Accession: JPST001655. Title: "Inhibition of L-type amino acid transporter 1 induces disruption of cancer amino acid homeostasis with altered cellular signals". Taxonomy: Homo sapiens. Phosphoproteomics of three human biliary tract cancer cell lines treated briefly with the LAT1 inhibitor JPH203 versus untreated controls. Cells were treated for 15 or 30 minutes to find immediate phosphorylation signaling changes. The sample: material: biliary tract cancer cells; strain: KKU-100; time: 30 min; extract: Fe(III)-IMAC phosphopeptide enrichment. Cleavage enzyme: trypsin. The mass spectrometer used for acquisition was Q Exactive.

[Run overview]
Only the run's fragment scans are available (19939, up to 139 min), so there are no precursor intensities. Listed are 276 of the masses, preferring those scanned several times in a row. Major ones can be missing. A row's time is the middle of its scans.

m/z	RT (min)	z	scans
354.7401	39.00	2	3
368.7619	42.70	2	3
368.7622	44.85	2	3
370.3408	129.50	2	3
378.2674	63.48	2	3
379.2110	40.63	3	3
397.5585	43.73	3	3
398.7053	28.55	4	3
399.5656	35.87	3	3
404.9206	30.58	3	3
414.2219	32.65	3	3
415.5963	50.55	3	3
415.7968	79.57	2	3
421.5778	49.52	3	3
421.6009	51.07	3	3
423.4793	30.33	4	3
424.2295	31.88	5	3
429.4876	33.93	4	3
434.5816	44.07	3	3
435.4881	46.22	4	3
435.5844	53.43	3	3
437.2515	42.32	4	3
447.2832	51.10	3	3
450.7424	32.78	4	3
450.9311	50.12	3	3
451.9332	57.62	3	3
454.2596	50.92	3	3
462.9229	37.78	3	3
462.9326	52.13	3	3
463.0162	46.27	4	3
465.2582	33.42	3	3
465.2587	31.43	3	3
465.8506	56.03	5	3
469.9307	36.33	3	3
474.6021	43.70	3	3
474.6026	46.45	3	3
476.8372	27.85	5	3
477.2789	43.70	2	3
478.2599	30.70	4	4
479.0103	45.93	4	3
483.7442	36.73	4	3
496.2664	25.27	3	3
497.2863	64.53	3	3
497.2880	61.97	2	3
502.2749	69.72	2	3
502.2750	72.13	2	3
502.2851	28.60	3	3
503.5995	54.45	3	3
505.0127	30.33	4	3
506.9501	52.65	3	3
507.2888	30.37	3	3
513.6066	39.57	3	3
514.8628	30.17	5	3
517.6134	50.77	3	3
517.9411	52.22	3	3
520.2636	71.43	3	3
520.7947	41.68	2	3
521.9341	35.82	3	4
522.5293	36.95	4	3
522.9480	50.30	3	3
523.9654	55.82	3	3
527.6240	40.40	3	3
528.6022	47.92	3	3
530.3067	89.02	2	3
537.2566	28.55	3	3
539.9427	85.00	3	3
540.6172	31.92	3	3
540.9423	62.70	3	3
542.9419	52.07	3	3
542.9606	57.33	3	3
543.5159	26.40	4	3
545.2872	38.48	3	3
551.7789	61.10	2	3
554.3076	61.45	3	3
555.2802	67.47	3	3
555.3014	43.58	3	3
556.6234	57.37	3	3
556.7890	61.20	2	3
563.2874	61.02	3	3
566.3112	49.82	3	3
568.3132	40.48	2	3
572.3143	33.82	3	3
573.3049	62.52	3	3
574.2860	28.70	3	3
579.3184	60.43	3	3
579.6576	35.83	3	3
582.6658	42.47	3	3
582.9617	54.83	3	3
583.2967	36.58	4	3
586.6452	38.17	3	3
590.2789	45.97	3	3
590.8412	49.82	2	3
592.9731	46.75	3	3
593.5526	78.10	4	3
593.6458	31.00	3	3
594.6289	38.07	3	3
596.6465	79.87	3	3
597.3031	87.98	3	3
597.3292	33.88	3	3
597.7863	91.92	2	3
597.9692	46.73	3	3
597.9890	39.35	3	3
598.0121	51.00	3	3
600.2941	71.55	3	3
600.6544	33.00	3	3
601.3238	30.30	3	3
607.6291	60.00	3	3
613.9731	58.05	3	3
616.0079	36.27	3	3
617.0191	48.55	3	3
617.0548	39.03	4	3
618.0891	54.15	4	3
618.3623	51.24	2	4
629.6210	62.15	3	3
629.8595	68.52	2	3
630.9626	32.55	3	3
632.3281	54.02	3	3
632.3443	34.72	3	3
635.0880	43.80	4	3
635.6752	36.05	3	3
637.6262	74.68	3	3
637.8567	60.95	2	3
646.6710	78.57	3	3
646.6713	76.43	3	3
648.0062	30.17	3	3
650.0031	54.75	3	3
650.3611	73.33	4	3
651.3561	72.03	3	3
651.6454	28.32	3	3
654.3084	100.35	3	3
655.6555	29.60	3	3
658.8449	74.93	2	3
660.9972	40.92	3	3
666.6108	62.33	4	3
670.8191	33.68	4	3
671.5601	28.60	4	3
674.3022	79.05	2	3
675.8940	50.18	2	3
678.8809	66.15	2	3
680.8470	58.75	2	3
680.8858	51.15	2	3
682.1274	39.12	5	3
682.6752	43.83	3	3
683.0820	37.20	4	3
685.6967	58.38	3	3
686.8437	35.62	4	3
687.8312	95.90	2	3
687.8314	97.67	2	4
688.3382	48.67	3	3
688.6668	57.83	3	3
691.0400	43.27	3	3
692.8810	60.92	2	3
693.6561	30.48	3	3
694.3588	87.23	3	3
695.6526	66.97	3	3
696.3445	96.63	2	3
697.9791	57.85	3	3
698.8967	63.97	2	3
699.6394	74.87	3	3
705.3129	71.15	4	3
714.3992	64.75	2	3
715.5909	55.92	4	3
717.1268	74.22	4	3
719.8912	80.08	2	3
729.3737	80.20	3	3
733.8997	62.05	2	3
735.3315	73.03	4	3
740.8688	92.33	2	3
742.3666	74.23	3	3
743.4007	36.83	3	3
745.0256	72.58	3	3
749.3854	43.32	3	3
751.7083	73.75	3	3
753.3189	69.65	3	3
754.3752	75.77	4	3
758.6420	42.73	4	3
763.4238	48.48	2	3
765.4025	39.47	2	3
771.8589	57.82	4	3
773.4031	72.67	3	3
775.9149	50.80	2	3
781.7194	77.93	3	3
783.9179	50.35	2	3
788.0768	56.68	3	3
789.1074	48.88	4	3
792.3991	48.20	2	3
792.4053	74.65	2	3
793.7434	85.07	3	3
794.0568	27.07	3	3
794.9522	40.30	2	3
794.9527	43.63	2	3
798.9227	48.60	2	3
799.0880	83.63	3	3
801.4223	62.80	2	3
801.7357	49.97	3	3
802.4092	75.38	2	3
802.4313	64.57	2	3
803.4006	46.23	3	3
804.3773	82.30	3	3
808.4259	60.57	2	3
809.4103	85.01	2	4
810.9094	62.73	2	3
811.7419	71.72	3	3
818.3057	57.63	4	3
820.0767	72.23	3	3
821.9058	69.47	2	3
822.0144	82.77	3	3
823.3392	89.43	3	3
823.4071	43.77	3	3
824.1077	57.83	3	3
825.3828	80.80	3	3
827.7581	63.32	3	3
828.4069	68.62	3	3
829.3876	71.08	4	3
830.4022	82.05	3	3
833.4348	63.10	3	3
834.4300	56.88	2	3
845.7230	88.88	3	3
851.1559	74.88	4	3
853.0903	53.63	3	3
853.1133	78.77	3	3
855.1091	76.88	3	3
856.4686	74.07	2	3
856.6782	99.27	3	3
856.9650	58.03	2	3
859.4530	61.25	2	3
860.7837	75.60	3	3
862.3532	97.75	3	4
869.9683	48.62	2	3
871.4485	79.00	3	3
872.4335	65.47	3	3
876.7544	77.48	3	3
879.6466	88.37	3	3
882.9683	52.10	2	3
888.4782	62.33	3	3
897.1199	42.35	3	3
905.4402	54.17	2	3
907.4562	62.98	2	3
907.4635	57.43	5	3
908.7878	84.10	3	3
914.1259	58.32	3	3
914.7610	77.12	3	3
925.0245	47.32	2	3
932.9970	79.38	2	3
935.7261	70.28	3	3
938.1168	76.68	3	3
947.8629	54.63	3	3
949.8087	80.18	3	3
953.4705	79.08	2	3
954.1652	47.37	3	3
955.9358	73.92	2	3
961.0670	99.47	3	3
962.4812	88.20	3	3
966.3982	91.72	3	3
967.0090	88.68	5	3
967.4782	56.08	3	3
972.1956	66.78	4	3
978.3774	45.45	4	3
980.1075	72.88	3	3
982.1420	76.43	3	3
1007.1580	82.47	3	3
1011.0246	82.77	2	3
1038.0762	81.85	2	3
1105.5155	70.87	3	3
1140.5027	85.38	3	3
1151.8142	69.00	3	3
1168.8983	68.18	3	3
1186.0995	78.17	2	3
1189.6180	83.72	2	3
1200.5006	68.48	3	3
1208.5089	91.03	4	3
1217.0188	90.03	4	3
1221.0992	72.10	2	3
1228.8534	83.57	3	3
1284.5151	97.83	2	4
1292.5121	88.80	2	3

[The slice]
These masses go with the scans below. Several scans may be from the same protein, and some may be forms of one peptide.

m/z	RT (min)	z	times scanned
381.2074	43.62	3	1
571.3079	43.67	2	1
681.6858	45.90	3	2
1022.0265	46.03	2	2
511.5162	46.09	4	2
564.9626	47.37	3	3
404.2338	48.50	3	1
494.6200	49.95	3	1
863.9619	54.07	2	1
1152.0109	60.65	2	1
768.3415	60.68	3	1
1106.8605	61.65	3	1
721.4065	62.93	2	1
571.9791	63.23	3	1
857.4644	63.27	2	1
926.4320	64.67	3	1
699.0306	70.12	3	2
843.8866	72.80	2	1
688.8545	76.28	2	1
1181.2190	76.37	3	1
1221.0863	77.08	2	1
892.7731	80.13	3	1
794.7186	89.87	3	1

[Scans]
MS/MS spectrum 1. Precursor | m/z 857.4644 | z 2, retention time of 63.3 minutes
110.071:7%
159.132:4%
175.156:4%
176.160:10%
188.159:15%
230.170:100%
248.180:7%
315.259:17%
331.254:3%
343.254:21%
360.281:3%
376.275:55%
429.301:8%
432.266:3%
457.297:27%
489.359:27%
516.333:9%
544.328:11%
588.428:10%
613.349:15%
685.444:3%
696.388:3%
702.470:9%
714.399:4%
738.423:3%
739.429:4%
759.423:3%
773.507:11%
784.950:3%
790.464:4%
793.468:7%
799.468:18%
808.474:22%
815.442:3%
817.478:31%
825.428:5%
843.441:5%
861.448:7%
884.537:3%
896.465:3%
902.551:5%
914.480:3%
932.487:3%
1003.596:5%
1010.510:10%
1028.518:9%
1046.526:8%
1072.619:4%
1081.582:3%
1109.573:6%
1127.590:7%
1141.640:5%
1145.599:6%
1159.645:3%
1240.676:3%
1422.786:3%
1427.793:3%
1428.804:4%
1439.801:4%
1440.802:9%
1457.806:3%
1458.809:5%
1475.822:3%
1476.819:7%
Potential peptides:
- (+229.16)-LNSS(+79.97)TEANVIK(+229.16)	very likely, 95%
Fragment annotation: 230.17: whole tag | 315.26: a1 | 343.25: b1 | 376.28: y1 | 429.30: a2 | 457.30: b2 | 489.36: y2 | 516.33: a3 | 544.33: b3 | 588.43: y3 | 613.35: b4-H3PO4 | 685.44: y4-NH3 | 702.47: y4 | 714.40: b5-H3PO4 | 773.51: y5 | 808.47: prec-H3PO4++ | 843.44: b6-H3PO4 | 884.54: y6-H2O | 902.55: y6 | 914.48: b7-H3PO4 | 1003.60: y7 | 1028.52: b8-H3PO4 | 1072.62: y8-H3PO4 | 1127.59: b9-H3PO4 | 1159.65: y9-H3PO4 | 1240.68: b10-H3PO4

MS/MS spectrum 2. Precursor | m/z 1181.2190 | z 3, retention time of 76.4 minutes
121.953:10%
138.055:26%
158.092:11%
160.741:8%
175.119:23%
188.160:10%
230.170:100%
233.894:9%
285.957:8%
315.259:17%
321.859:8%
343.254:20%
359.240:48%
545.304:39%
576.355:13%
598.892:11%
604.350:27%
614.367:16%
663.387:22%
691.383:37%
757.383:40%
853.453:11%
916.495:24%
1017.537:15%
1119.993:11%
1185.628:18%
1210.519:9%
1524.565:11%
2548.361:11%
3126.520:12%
Potential peptides:
- (+229.16)-LSSSSPGATVS(+79.97)PS(+79.97)SSDAEYDK(+229.16)LPDADLAR	long shot, 30%
- (+229.16)-LSSSSPGATVS(+79.97)PSS(+79.97)SDAEYDK(+229.16)LPDADLAR	long shot, 25%
- (+229.16)-LSSSSPGATVS(+79.97)PSSS(+79.97)DAEYDK(+229.16)LPDADLAR	long shot, 25%
- something unlisted	long shot, 20%
Too few site-determining ions to place the modification firmly.
Fragment annotation (first sequence): 158.09: y1-NH3 | 175.12: y1 | 230.17: whole tag | 315.26: a1 | 343.25: b1 | 359.24: y3 | 545.30: y5 | 576.36: a4 | 604.35: b4 | 614.37: y9++ | 663.39: a5 | 691.38: b5 | 757.38: y7 | 853.45: y13++ | 916.50: b8 | 1017.54: b9 | 1185.63: b11-H3PO4

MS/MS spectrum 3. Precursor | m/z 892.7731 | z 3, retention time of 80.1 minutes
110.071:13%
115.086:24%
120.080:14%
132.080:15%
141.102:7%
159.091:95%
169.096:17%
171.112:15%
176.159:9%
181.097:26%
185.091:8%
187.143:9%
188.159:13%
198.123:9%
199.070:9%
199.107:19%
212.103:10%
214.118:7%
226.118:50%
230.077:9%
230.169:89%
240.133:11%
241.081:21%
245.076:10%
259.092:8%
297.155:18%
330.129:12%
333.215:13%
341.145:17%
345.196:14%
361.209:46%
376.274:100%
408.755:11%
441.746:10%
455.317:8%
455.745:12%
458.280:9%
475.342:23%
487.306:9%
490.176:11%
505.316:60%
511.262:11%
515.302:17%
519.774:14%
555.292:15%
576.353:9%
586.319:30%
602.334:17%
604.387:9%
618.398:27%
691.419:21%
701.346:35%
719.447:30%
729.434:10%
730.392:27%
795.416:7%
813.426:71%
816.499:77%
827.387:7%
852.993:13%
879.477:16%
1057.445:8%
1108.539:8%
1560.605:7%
Potential peptides:
- (+229.16)-DLGSQT(+79.97)PQALTFNDGMSEVK(+229.16)	near certain, 99%
Fragment annotation: 120.08: immonium F | 230.17: whole tag | 297.16: int(PQA) | 345.20: b1 | 376.27: y1 | 458.28: b2 | 475.34: y2 | 487.31: a3 | 515.30: b3 | 602.33: b4 | 604.39: y3 | 691.42: y4 | 730.39: b5 | 813.43: b6-H3PO4 | 879.48: y6 | 1108.54: y8

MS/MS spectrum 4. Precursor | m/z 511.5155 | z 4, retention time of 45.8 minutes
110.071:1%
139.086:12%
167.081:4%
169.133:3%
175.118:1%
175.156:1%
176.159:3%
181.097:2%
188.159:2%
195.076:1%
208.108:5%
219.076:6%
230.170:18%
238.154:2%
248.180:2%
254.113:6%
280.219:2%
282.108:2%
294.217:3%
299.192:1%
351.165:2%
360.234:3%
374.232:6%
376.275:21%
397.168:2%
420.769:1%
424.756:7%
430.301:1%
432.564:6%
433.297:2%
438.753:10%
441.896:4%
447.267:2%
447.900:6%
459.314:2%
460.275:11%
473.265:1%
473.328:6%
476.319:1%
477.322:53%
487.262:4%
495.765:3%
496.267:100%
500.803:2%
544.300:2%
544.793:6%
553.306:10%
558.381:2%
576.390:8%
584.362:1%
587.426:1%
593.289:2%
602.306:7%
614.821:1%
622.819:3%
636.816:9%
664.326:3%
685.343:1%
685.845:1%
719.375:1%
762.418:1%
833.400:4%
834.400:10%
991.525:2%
Potential peptides:
- (+229.16)-K(+229.16)C(+57.02)EDPDS(+79.97)PVTK(+229.16)	near certain, 99%
Fragment annotation: 230.17: whole tag | 294.22: b1++ | 374.23: b2++ | 376.28: y1 | 438.75: b3++ | 459.31: y2-H2O | 477.32: y2 | 487.26: b4-H2O++ | 496.27: b4++ | 544.79: b5++ | 558.38: y3-H2O | 576.39: y3 | 587.43: b1 | 602.31: b6++ | 636.82: b7-H3PO4++ | 685.34: b8-H3PO4++ | 685.85: b8-H3PO4++ iso1 | 991.53: b4

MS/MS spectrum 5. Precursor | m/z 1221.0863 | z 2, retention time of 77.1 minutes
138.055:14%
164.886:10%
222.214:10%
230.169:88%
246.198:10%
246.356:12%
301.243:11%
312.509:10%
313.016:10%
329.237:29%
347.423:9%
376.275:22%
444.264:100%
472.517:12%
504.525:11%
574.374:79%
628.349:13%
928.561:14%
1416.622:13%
Potential peptides:
- (+229.16)-VDPSLMEDS(+79.97)DDGPSLPTK(+229.16)	very likely, 85%
- (+229.16)-VDPS(+79.97)LMEDSDDGPSLPTK(+229.16)	long shot, 5%
Too few site-determining ions to place the modification firmly.
Fragment annotation (first sequence): 230.17: whole tag | 301.24: a1 | 329.24: b1 | 376.28: y1 | 444.26: b2 | 574.37: y3 | 628.35: b4 | 928.56: y7

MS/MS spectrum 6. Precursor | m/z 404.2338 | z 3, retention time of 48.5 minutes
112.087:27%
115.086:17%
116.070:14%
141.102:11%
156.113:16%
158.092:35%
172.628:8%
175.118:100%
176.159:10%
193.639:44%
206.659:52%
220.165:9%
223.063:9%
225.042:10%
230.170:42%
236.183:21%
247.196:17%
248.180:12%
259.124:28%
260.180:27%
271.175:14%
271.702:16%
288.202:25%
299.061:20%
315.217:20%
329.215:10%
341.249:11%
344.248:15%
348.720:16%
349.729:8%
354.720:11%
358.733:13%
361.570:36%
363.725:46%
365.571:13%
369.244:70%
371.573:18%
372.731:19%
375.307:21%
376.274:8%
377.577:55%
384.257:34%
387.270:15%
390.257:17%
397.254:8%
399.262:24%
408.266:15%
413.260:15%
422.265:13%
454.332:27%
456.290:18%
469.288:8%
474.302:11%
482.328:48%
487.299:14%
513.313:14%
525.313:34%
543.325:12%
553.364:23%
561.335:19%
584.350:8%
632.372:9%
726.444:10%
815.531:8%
Potential peptides:
- (+229.16)-RLASS(+79.97)VLR	very likely, 85%
- (+229.16)-RLAS(+79.97)SVLR	long shot, 10%
Too few site-determining ions to place the modification firmly.
Fragment annotation (first sequence): 112.09: immonium R-NH3 | 158.09: y1-NH3 | 175.12: y1 | 193.64: b1++ | 230.17: whole tag | 271.18: y2-NH3 | 288.20: y2 | 329.22: b4++ | 363.73: b5-H3PO4++ | 371.57: prec-H3PO4+++ | 387.27: y3 | 413.26: b6-H3PO4++ | 456.29: y4-H3PO4 | 482.33: b2-NH3 | 543.33: y5-H3PO4 | 553.36: b3-NH3 | 726.44: b5-H3PO4

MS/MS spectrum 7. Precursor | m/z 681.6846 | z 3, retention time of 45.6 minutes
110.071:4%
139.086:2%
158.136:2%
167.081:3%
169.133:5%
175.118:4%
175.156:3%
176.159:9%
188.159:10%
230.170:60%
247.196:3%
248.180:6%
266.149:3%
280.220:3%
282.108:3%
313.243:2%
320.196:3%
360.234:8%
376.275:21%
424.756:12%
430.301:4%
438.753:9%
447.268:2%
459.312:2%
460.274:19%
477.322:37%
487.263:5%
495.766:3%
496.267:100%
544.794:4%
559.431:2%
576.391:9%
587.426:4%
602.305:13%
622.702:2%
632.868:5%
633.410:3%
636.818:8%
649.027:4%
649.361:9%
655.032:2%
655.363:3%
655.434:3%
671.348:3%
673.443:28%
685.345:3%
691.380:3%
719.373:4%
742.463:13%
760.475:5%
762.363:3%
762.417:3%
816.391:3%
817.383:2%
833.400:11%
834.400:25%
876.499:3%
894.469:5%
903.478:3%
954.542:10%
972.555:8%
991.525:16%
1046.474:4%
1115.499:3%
The same neutral mass as scan 4, at another charge and at about the same time. Recurring here: scan 4's b3++, b4, b4++, b5++, b6++, y1, y2 and y3.
Potential peptides:
- (+229.16)-K(+229.16)C(+57.02)EDPDS(+79.97)PVTK(+229.16)	near certain, 99%
Fragment annotation: 230.17: whole tag | 376.28: y1 | 438.75: b3++ | 459.31: y2-H2O | 477.32: y2 | 487.26: b4-H2O++ | 496.27: b4++ | 544.79: b5++ | 559.43: a1 | 576.39: y3 | 587.43: b1 | 602.31: b6++ | 636.82: b7-H3PO4++ | 649.03: prec-H3PO4+++ | 655.43: y4-H2O | 673.44: y4 | 685.35: b8-H3PO4++ | 742.46: y5-H3PO4 | 876.50: b3 | 954.54: y7-H3PO4 | 991.53: b4

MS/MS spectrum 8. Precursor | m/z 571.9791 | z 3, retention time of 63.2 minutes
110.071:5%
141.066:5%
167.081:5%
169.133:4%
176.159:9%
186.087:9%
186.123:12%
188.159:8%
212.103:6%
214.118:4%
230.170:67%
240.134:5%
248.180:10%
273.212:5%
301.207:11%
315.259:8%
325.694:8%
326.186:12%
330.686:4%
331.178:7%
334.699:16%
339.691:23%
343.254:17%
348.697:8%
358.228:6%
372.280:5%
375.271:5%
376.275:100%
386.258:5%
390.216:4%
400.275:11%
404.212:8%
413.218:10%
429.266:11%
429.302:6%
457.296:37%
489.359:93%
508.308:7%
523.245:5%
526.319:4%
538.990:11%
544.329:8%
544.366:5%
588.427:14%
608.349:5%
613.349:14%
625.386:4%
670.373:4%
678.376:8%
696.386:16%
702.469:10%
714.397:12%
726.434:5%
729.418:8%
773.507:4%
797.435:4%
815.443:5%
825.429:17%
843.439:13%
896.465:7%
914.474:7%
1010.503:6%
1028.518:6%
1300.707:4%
Same neutral mass as scan 1, in a different charge state and at about the same time. Recurring here: scan 1's b1, b2, b3, y1, y2, y3, y4 and y5.
Potential peptides:
- (+229.16)-LNSS(+79.97)TEANVIK(+229.16)	likely, 70%
- (+229.16)-LNSST(+79.97)EANVIK(+229.16)	long shot, 20%
Too few site-determining ions to place the modification firmly.
Fragment annotation (first sequence): 186.09: int(AN) | 186.12: int(NV-CO) | 214.12: int(NV) | 230.17: whole tag | 315.26: a1 | 343.25: b1 | 376.28: y1 | 429.30: a2 | 457.30: b2 | 489.36: y2 | 526.32: b3-H2O | 544.33: b3 | 588.43: y3 | 613.35: b4-H3PO4 | 702.47: y4 | 714.40: b5-H3PO4 | 773.51: y5 | 843.44: b6-H3PO4 | 914.47: b7-H3PO4 | 1028.52: b8-H3PO4

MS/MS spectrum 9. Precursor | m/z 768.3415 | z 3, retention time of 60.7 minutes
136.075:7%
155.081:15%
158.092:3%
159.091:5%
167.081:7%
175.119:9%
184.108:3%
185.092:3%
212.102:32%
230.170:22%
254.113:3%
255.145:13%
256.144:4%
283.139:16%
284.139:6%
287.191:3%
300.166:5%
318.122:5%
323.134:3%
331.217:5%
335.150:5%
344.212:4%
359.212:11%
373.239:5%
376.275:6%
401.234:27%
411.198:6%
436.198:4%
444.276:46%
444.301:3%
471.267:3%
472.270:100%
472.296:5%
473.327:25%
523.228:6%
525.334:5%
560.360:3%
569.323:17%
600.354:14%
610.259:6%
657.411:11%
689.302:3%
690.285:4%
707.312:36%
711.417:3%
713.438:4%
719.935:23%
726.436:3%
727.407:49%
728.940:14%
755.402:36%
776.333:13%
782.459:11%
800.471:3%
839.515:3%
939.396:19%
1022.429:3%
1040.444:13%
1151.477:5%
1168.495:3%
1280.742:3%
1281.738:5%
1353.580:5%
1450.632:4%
Potential peptides:
- (+229.16)-GGGAPWPGGAQTYS(+79.97)PSSTC(+57.02)R	near certain, 99%
Fragment annotation: 136.08: immonium Y | 155.08: int(PG) | 158.09: y1-NH3 | 159.09: immonium W | 167.08: int(PS-H2O) | 175.12: y1 | 185.09: int(PS) | 212.10: int(PGG) | 230.17: whole tag | 256.14: int(PW-CO) | 283.14: int(GGAP) | 284.14: int(PW) | 287.19: b1 | 318.12: y2-NH3 | 335.15: y2 | 344.21: b2 | 373.24: a3 | 401.23: b3 | 411.20: int(PGGAQ) | 436.20: y3 | 444.28: a4 | 472.27: b4 | 523.23: y4 | 569.32: b5 | 610.26: y5 | 689.30: y6-H2O | 690.29: y6-NH3 | 707.31: y6 | 727.41: a6 | 755.40: b6 | 776.33: y7-H3PO4 | 939.40: y8-H3PO4 | 1040.44: y9-H3PO4 | 1168.50: y10-H3PO4 | 1353.58: y13-H3PO4 | 1450.63: y14-H3PO4

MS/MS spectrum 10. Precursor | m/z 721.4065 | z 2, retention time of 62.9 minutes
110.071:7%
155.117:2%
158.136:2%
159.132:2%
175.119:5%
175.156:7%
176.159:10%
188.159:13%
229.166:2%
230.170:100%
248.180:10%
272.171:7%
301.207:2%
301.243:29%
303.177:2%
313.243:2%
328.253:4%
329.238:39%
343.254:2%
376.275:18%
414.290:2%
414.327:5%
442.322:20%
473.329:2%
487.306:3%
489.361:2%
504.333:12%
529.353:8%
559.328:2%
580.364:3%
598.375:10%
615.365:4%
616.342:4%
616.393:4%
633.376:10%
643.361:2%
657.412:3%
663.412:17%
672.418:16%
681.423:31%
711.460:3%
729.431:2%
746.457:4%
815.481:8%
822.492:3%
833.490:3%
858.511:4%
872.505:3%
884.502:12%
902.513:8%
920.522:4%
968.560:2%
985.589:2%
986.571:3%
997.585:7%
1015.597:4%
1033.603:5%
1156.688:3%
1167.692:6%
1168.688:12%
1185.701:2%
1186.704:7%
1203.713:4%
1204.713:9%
Potential peptides:
- (+229.16)-VISS(+79.97)IEQK(+229.16)	very likely, 95%
Fragment annotation: 230.17: whole tag | 301.24: a1 | 329.24: b1 | 376.28: y1 | 414.33: a2 | 442.32: b2 | 487.31: y2-NH3 | 504.33: y2 | 529.35: b3 | 598.38: b4-H3PO4 | 615.37: y3-H2O | 633.38: y3 | 672.42: prec-H3PO4++ | 711.46: b5-H3PO4 | 729.43: y4-NH3 | 746.46: y4 | 815.48: y5-H3PO4 | 902.51: y6-H3PO4 | 968.56: b7-H3PO4 | 1015.60: y7-H3PO4

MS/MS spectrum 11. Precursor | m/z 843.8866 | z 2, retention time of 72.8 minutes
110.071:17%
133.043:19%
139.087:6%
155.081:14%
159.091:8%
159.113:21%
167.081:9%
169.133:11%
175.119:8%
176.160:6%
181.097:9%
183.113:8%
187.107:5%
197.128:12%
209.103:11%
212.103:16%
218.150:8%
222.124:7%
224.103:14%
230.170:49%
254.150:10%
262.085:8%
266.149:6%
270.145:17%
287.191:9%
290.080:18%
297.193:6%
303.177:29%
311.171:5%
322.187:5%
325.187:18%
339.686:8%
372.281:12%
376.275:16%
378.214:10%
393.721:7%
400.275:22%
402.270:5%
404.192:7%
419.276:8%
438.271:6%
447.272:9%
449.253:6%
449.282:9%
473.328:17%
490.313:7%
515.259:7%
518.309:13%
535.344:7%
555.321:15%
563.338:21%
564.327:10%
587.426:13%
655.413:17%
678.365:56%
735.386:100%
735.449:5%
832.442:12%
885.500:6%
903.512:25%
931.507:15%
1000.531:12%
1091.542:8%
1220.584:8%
Potential peptides: unknown

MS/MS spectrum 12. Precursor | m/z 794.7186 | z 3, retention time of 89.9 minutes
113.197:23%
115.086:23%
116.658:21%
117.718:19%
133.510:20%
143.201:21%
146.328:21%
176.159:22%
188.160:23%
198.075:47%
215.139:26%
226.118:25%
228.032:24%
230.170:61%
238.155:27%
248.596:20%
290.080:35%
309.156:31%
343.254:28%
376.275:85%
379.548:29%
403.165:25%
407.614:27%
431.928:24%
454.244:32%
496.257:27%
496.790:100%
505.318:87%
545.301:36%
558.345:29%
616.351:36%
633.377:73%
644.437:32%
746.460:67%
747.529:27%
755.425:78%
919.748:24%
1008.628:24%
Potential peptides:
- (+229.16)-LTNS(+79.97)QTS(+79.97)LC(+57.02)EILQEK(+229.16)	likely, 65%
- (+229.16)-LTNS(+79.97)QT(+79.97)SLC(+57.02)EILQEK(+229.16)	long shot, 20%
- (+229.16)-LTNSQT(+79.97)S(+79.97)LC(+57.02)EILQEK(+229.16)	long shot, 10%
Too few site-determining ions to place the modification firmly.
Fragment annotation (first sequence): 230.17: whole tag | 343.25: b1 | 376.28: y1 | 403.17: int(LC(+57.02)E) | 505.32: y2 | 558.35: b3 | 616.35: y3-NH3 | 633.38: y3 | 746.46: y4 | 755.43: b5-H3PO4

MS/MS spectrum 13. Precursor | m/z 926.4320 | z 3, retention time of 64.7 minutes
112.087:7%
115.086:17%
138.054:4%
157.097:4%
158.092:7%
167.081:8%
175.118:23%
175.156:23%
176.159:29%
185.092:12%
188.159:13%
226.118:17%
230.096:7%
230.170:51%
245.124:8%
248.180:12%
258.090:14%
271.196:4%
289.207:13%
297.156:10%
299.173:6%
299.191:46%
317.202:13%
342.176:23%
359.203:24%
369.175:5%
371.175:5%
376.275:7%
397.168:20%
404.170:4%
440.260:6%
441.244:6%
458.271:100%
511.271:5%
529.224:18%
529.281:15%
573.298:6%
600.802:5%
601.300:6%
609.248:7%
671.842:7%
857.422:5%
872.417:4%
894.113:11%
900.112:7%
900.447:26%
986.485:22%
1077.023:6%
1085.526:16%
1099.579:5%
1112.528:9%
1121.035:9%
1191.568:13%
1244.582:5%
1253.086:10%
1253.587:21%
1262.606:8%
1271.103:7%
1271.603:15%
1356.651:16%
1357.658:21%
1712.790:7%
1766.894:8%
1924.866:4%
Potential peptides:
- (+229.16)-S(+79.97)PDSC(+57.02)RPQALPC(+57.02)LPSTQDVPSR	very likely, 85%
- something unlisted	long shot, 15%
Fragment annotation: 112.09: immonium R-NH3 | 158.09: y1-NH3 | 175.12: y1 | 230.17: whole tag | 245.12: y2-NH3 | 297.16: int(PQA) | 342.18: y3-NH3 | 359.20: y3 | 369.18: a1 | 371.18: int(LPC(+57.02)) | 397.17: b1 | 404.17: int(SC(+57.02)R) | 440.26: y4-H2O | 441.24: y4-NH3 | 458.27: y4 | 511.27: b3-H3PO4 | 529.22: int(PSTQD) | 573.30: y5 | 609.25: b3 | 872.42: y8-NH3 | 986.49: y9 | 1099.58: y10 | 1356.65: y12 | 1357.66: y12 iso1

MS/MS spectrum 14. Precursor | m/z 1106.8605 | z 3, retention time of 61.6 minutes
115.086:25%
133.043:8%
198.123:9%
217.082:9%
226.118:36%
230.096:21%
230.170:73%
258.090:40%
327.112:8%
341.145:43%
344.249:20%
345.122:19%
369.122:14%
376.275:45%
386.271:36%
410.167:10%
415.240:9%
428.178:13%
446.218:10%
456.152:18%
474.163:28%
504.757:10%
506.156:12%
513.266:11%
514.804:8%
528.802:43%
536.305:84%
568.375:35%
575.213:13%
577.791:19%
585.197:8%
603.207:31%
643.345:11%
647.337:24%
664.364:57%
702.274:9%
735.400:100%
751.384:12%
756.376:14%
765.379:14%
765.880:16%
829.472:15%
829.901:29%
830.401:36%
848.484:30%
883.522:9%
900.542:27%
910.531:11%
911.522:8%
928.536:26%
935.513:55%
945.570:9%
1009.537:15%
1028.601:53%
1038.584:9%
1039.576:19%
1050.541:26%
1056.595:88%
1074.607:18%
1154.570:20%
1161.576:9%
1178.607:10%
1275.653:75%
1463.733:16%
Potential peptides:
- (+229.16)-RISSS(+79.97)SVQPC(+57.02)SEEVSTPQDSLAQC(+57.02)K(+229.16)	long shot, 30%
- (+229.16)-RISSSS(+79.97)VQPC(+57.02)SEEVSTPQDSLAQC(+57.02)K(+229.16)	long shot, 30%
- (+229.16)-RIS(+79.97)SSSVQPC(+57.02)SEEVSTPQDSLAQC(+57.02)K(+229.16)	long shot, 25%
- (+229.16)-RISS(+79.97)SSVQPC(+57.02)SEEVSTPQDSLAQC(+57.02)K(+229.16)	long shot, 15%
Too few site-determining ions to place the modification firmly.
Fragment annotation (first sequence): 133.04: immonium C(cam) | 198.12: int(QP-CO) | 217.08: int(SE) | 226.12: int(QP) | 230.10: int(PC(+57.02)-CO) | 230.17: whole tag | 258.09: int(PC(+57.02)) | 327.11: int(PC(+57.02)S-H2O) | 341.15: int(PQD) | 345.12: int(PC(+57.02)S) | 376.28: y1 | 386.27: b1 | 415.24: b6-H3PO4++ | 428.18: int(PQDS) | 474.16: int(PC(+57.02)SE) | 504.76: b7-H2O++ | 506.16: int(C(+57.02)SEE) | 528.80: b8-H3PO4++ | 536.31: y2 | 568.38: b3-H2O | 577.79: b8++ | 603.21: int(PC(+57.02)SEE) | 647.34: y3-NH3 | 664.36: y3 | 702.27: int(PC(+57.02)SEEV) | 735.40: y4 | 765.38: b12-H3PO4++ | 765.88: b12-H3PO4++ iso1 | 829.47: b6-H3PO4 | 829.90: b13-H3PO4++ | 830.40: b13-H3PO4++ iso1 | 848.48: y5 | 928.54: b7-H3PO4 | 935.51: y6 | 1050.54: y7 | 1056.60: b8-H3PO4 | 1154.57: b8 | 1161.58: y8-NH3 | 1178.61: y8 | 1275.65: y9 | 1463.73: y11

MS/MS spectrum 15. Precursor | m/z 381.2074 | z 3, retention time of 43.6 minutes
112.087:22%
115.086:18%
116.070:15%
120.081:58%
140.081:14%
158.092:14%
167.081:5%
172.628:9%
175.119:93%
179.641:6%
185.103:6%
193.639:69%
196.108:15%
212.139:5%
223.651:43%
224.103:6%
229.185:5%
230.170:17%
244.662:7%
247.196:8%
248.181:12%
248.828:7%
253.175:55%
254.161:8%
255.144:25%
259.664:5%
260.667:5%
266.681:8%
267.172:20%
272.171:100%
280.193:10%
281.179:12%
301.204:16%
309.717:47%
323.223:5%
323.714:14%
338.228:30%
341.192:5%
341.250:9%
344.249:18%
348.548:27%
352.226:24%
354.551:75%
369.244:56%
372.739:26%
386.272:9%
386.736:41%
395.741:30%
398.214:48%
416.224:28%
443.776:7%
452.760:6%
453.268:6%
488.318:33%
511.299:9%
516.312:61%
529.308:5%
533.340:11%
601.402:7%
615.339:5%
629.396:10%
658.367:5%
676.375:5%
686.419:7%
Potential peptides:
- (+229.16)-RFIGS(+79.97)PR	near certain, 99%
Fragment annotation: 112.09: immonium R-NH3 | 120.08: immonium F | 158.09: y1-NH3 | 175.12: y1 | 193.64: b1++ | 230.17: whole tag | 254.16: y2-H2O | 255.14: y2-NH3 | 267.17: b2++ | 272.17: y2 | 323.71: b3++ | 341.19: y3-H3PO4 | 348.55: prec-H3PO4+++ | 352.23: b4++ | 386.27: b1 | 386.74: b5-H3PO4++ | 398.21: y4-H3PO4 | 511.30: y5-H3PO4 | 516.31: b2-NH3 | 533.34: b2 | 629.40: b3-NH3 | 658.37: y6-H3PO4 | 686.42: b4-NH3

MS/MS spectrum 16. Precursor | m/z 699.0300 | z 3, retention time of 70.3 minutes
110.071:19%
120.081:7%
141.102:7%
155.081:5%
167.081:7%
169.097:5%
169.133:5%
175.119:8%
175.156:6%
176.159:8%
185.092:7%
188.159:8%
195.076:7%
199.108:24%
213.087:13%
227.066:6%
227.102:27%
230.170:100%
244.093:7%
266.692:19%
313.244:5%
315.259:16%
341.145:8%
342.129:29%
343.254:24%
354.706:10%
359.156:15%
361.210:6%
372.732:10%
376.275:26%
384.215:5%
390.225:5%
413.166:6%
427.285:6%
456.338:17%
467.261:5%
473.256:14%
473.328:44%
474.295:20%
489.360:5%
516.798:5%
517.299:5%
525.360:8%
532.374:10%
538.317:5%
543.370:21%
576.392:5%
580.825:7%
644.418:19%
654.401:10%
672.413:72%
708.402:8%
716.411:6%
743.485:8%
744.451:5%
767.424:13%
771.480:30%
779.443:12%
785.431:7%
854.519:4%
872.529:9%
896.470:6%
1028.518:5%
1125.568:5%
Potential peptides:
- (+229.16)-ILSEVTPDQS(+79.97)K(+229.16)PEN	near certain, 99%
Fragment annotation: 230.17: whole tag | 244.09: y2-H2O | 315.26: a1 | 341.15: y3-H2O | 342.13: y3-NH3 | 343.25: b1 | 359.16: y3 | 456.34: b2 | 525.36: b3-H2O | 543.37: b3 | 644.42: a4 | 654.40: b4-H2O | 672.41: b4 | 716.41: y4 | 743.49: a5 | 771.48: b5 | 785.43: y5-H3PO4 | 854.52: b6-H2O | 872.53: b6 | 1028.52: y7-H3PO4 | 1125.57: y8-H3PO4

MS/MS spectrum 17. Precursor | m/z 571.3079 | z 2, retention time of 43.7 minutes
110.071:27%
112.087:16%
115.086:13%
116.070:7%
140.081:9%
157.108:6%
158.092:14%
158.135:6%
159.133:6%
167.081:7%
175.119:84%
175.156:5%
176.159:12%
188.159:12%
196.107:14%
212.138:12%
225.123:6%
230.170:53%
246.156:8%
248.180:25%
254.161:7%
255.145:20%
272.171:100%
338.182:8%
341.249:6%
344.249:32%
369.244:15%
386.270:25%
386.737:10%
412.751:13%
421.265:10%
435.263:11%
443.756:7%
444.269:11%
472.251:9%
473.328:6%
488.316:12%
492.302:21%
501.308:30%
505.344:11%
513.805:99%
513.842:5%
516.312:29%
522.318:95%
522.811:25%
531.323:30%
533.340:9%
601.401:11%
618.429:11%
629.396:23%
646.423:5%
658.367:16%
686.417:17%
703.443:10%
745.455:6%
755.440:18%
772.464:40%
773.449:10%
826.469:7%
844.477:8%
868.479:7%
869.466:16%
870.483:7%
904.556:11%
Same neutral mass as scan 15, at another charge and at about the same time. The peaks in common include that scan's b1, b2, y1 and y2.
Potential peptides:
- (+229.16)-RFIGS(+79.97)PR	near certain, 99%
Fragment annotation: 112.09: immonium R-NH3 | 157.11: y1-H2O | 158.09: y1-NH3 | 175.12: y1 | 230.17: whole tag | 254.16: y2-H2O | 255.15: y2-NH3 | 272.17: y2 | 386.27: b1 | 386.74: b5-H3PO4++ | 435.26: b6-H3PO4++ | 505.34: a2 | 516.31: b2-NH3 | 522.32: prec-H3PO4++ | 533.34: b2 | 618.43: a3 | 629.40: b3-NH3 | 646.42: b3 | 658.37: y6-H3PO4 | 686.42: b4-NH3 | 703.44: b4 | 772.46: b5-H3PO4

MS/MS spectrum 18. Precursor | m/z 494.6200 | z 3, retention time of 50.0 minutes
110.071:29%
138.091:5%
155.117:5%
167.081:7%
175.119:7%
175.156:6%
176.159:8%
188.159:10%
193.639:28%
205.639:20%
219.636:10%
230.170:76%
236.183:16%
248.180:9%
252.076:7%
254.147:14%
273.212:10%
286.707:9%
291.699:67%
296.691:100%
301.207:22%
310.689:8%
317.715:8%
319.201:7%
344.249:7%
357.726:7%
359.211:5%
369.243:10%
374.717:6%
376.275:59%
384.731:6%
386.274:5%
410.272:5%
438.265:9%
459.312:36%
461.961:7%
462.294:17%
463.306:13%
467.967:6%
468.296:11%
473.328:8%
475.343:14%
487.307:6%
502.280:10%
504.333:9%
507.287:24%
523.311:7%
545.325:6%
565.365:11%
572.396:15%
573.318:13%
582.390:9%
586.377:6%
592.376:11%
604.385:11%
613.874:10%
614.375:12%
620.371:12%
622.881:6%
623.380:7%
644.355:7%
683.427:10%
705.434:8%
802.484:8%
Potential peptides:
- (+229.16)-RLT(+79.97)PTEVK(+229.16)	near certain, 99%
Fragment annotation: 193.64: b1++ | 230.17: whole tag | 291.70: b3-H3PO4++ | 376.28: y1 | 386.27: b1 | 461.96: prec-H3PO4+++ | 475.34: y2 | 582.39: b3-H3PO4 | 586.38: y3-H2O | 604.39: y3 | 705.43: y4 | 802.48: y5

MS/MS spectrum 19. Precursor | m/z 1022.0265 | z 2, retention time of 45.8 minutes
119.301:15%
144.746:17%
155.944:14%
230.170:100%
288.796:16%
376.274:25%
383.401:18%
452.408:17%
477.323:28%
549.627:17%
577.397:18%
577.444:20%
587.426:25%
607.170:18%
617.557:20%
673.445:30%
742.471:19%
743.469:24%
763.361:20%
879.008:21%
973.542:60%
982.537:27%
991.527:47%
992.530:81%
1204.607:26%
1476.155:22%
Same neutral mass as scan 4, in a different charge state and at about the same time. The peaks in common include scan 4's b1, b4, y1 and y2.
Potential peptides:
- (+229.16)-K(+229.16)C(+57.02)EDPDS(+79.97)PVTK(+229.16)	near certain, 99%
Fragment annotation: 230.17: whole tag | 376.27: y1 | 477.32: y2 | 587.43: b1 | 673.45: y4 | 742.47: y5-H3PO4 | 991.53: b4

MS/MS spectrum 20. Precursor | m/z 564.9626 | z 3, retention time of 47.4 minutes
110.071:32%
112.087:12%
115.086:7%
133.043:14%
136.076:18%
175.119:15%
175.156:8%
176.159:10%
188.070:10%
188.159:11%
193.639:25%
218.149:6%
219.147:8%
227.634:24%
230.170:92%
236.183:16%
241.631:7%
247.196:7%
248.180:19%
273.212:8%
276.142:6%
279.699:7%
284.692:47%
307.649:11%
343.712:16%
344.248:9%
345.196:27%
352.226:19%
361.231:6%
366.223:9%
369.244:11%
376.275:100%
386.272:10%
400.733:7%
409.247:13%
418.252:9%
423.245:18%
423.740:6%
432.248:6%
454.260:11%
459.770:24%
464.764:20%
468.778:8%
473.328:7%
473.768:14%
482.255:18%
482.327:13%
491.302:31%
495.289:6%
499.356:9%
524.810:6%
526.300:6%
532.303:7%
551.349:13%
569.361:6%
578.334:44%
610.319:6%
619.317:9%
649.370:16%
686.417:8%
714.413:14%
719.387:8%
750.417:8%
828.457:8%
Potential peptides: not identified

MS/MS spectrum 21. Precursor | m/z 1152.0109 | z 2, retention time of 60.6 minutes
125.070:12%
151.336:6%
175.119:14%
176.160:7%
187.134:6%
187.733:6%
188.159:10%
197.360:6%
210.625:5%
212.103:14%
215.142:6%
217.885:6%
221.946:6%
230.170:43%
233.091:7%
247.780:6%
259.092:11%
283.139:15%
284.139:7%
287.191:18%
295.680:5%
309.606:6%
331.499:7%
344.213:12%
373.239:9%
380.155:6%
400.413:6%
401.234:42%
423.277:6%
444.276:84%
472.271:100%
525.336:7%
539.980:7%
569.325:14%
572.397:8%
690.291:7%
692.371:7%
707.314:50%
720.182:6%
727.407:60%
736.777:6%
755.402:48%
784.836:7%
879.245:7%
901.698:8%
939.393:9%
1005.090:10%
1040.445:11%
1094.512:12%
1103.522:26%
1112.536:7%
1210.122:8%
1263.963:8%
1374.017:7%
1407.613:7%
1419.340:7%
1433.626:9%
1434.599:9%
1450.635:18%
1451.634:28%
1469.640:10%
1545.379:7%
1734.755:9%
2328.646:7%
The same neutral mass as scan 9, at another charge and at about the same time. Shared peaks include that scan's b1, b2, b3, b4, b5, b6, y1 and y6.
Potential peptides:
- (+229.16)-GGGAPWPGGAQTYS(+79.97)PSSTC(+57.02)R	very likely, 95%
Fragment annotation: 175.12: y1 | 212.10: int(PGG) | 230.17: whole tag | 283.14: int(GGAP) | 287.19: b1 | 344.21: b2 | 373.24: a3 | 401.23: b3 | 444.28: a4 | 472.27: b4 | 569.33: b5 | 690.29: y6-NH3 | 707.31: y6 | 727.41: a6 | 755.40: b6 | 939.39: y8-H3PO4 | 1040.45: y9-H3PO4 | 1450.64: y14-H3PO4 | 1451.63: y14-H3PO4 iso1

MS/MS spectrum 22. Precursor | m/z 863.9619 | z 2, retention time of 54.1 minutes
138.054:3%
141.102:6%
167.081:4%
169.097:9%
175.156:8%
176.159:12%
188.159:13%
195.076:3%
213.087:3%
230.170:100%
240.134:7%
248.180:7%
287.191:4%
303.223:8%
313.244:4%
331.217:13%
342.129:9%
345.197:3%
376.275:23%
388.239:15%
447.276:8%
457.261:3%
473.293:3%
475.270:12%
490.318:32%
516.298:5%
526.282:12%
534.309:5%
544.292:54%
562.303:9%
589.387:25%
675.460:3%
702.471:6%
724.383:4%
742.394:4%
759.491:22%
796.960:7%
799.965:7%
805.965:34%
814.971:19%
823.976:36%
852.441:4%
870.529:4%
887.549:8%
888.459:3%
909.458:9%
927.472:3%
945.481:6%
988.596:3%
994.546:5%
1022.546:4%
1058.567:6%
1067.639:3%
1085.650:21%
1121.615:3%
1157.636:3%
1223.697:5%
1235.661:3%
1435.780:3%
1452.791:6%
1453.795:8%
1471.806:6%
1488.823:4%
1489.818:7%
Potential peptides:
- (+229.16)-TGSS(+79.97)PTQGIVNK(+229.16)	near certain, 99%
Fragment annotation: 230.17: whole tag | 303.22: a1 | 331.22: b1 | 376.28: y1 | 388.24: b2 | 447.28: a3 | 457.26: b3-H2O | 473.29: y2-NH3 | 475.27: b3 | 490.32: y2 | 544.29: b4-H3PO4 | 589.39: y3 | 702.47: y4 | 742.39: b6-H3PO4 | 759.49: y5 | 814.97: prec-H3PO4++ | 870.53: y6-NH3 | 887.55: y6 | 927.47: b8-H3PO4 | 988.60: y7 | 1067.64: y8-H2O | 1085.65: y8

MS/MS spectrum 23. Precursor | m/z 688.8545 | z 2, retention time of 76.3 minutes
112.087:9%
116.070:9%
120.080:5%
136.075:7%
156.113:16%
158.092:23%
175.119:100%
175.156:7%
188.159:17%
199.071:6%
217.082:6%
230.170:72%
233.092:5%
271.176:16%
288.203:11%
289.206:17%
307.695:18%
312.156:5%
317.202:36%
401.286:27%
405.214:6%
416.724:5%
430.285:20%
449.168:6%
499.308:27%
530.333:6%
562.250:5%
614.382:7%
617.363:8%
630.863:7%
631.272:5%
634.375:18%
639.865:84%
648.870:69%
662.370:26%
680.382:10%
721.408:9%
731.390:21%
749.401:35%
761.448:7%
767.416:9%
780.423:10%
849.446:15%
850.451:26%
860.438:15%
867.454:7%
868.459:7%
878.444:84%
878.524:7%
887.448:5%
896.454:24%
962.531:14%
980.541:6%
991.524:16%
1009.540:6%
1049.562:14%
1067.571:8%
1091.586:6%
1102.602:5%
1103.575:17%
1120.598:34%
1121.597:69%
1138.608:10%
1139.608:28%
Potential peptides:
- (+229.16)-SLS(+79.97)YSEILR	very likely, 90%
- (+229.16)-SLSYS(+79.97)EILR	long shot, 5%
Too few site-determining ions to place the modification firmly.
Fragment annotation (first sequence): 112.09: immonium R-NH3 | 136.08: immonium Y | 158.09: y1-NH3 | 175.12: y1 | 199.07: int(SE-H2O) | 217.08: int(SE) | 230.17: whole tag | 271.18: y2-NH3 | 288.20: y2 | 289.21: a1 | 317.20: b1 | 401.29: y3 | 430.29: b2 | 499.31: b3-H3PO4 | 530.33: y4 | 617.36: y5 | 639.87: prec-H3PO4++ | 662.37: b4-H3PO4 | 749.40: b5-H3PO4 | 780.42: y6 | 849.45: y7-H3PO4 | 878.44: b6-H3PO4 | 962.53: y8-H3PO4 | 991.52: b7-H3PO4

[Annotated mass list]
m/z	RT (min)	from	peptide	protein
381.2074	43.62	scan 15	(+229.16)-RFIGS(+79.97)PR	RPS6KB1
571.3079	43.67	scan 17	(+229.16)-RFIGS(+79.97)PR	RPS6KB1
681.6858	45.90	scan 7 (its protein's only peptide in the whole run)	(+229.16)-K(+229.16)C(+57.02)EDPDS(+79.97)PVTK(+229.16)	ADAT1 (rests on one peptide)
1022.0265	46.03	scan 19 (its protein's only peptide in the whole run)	(+229.16)-K(+229.16)C(+57.02)EDPDS(+79.97)PVTK(+229.16)	ADAT1 (rests on one peptide)
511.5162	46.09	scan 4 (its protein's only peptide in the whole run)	(+229.16)-K(+229.16)C(+57.02)EDPDS(+79.97)PVTK(+229.16)	ADAT1 (rests on one peptide)
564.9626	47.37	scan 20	unknown	-
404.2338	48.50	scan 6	(+229.16)-RLASS(+79.97)VLR (site uncertain)	RPL19
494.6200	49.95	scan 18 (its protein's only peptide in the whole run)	(+229.16)-RLT(+79.97)PTEVK(+229.16)	PSMA2 (rests on one peptide)
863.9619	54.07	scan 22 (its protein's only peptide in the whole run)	(+229.16)-TGSS(+79.97)PTQGIVNK(+229.16)	MAPK8IP3 (rests on one peptide)
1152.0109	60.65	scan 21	(+229.16)-GGGAPWPGGAQTYS(+79.97)PSSTC(+57.02)R	MTSS2
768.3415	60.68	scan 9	(+229.16)-GGGAPWPGGAQTYS(+79.97)PSSTC(+57.02)R	MTSS2
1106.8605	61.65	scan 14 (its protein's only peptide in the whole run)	(+229.16)-RISSS(+79.97)SVQPC(+57.02)SEEVSTPQDSLAQC(+57.02)K(+229.16) (site uncertain)	HELZ (rests on one peptide)
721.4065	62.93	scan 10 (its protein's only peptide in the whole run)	(+229.16)-VISS(+79.97)IEQK(+229.16)	YWHAB (or a close relative) (rests on one peptide)
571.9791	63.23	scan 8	(+229.16)-LNSS(+79.97)TEANVIK(+229.16) (site uncertain)	NCOA7
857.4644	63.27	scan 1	(+229.16)-LNSS(+79.97)TEANVIK(+229.16)	NCOA7
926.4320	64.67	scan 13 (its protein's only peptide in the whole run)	(+229.16)-S(+79.97)PDSC(+57.02)RPQALPC(+57.02)LPSTQDVPSR	INVS (rests on one peptide)
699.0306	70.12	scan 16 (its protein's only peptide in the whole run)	(+229.16)-ILSEVTPDQS(+79.97)K(+229.16)PEN	OIP5 (rests on one peptide)
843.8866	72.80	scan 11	unknown	-
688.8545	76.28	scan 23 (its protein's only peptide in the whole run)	(+229.16)-SLS(+79.97)YSEILR (site uncertain)	ELMO2 (rests on one peptide)
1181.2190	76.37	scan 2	(+229.16)-LSSSSPGATVS(+79.97)PS(+79.97)SSDAEYDK(+229.16)LPDADLAR (only a guess)	NCOA7, if the peptide is right
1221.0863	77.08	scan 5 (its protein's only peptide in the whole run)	(+229.16)-VDPSLMEDS(+79.97)DDGPSLPTK(+229.16) (site uncertain)	RER1 (rests on one peptide)
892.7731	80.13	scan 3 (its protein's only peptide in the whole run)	(+229.16)-DLGSQT(+79.97)PQALTFNDGMSEVK(+229.16)	ZBTB14 (rests on one peptide)
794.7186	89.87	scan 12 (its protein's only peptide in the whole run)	(+229.16)-LTNS(+79.97)QTS(+79.97)LC(+57.02)EILQEK(+229.16) (site uncertain)	ADCY9 (rests on one peptide)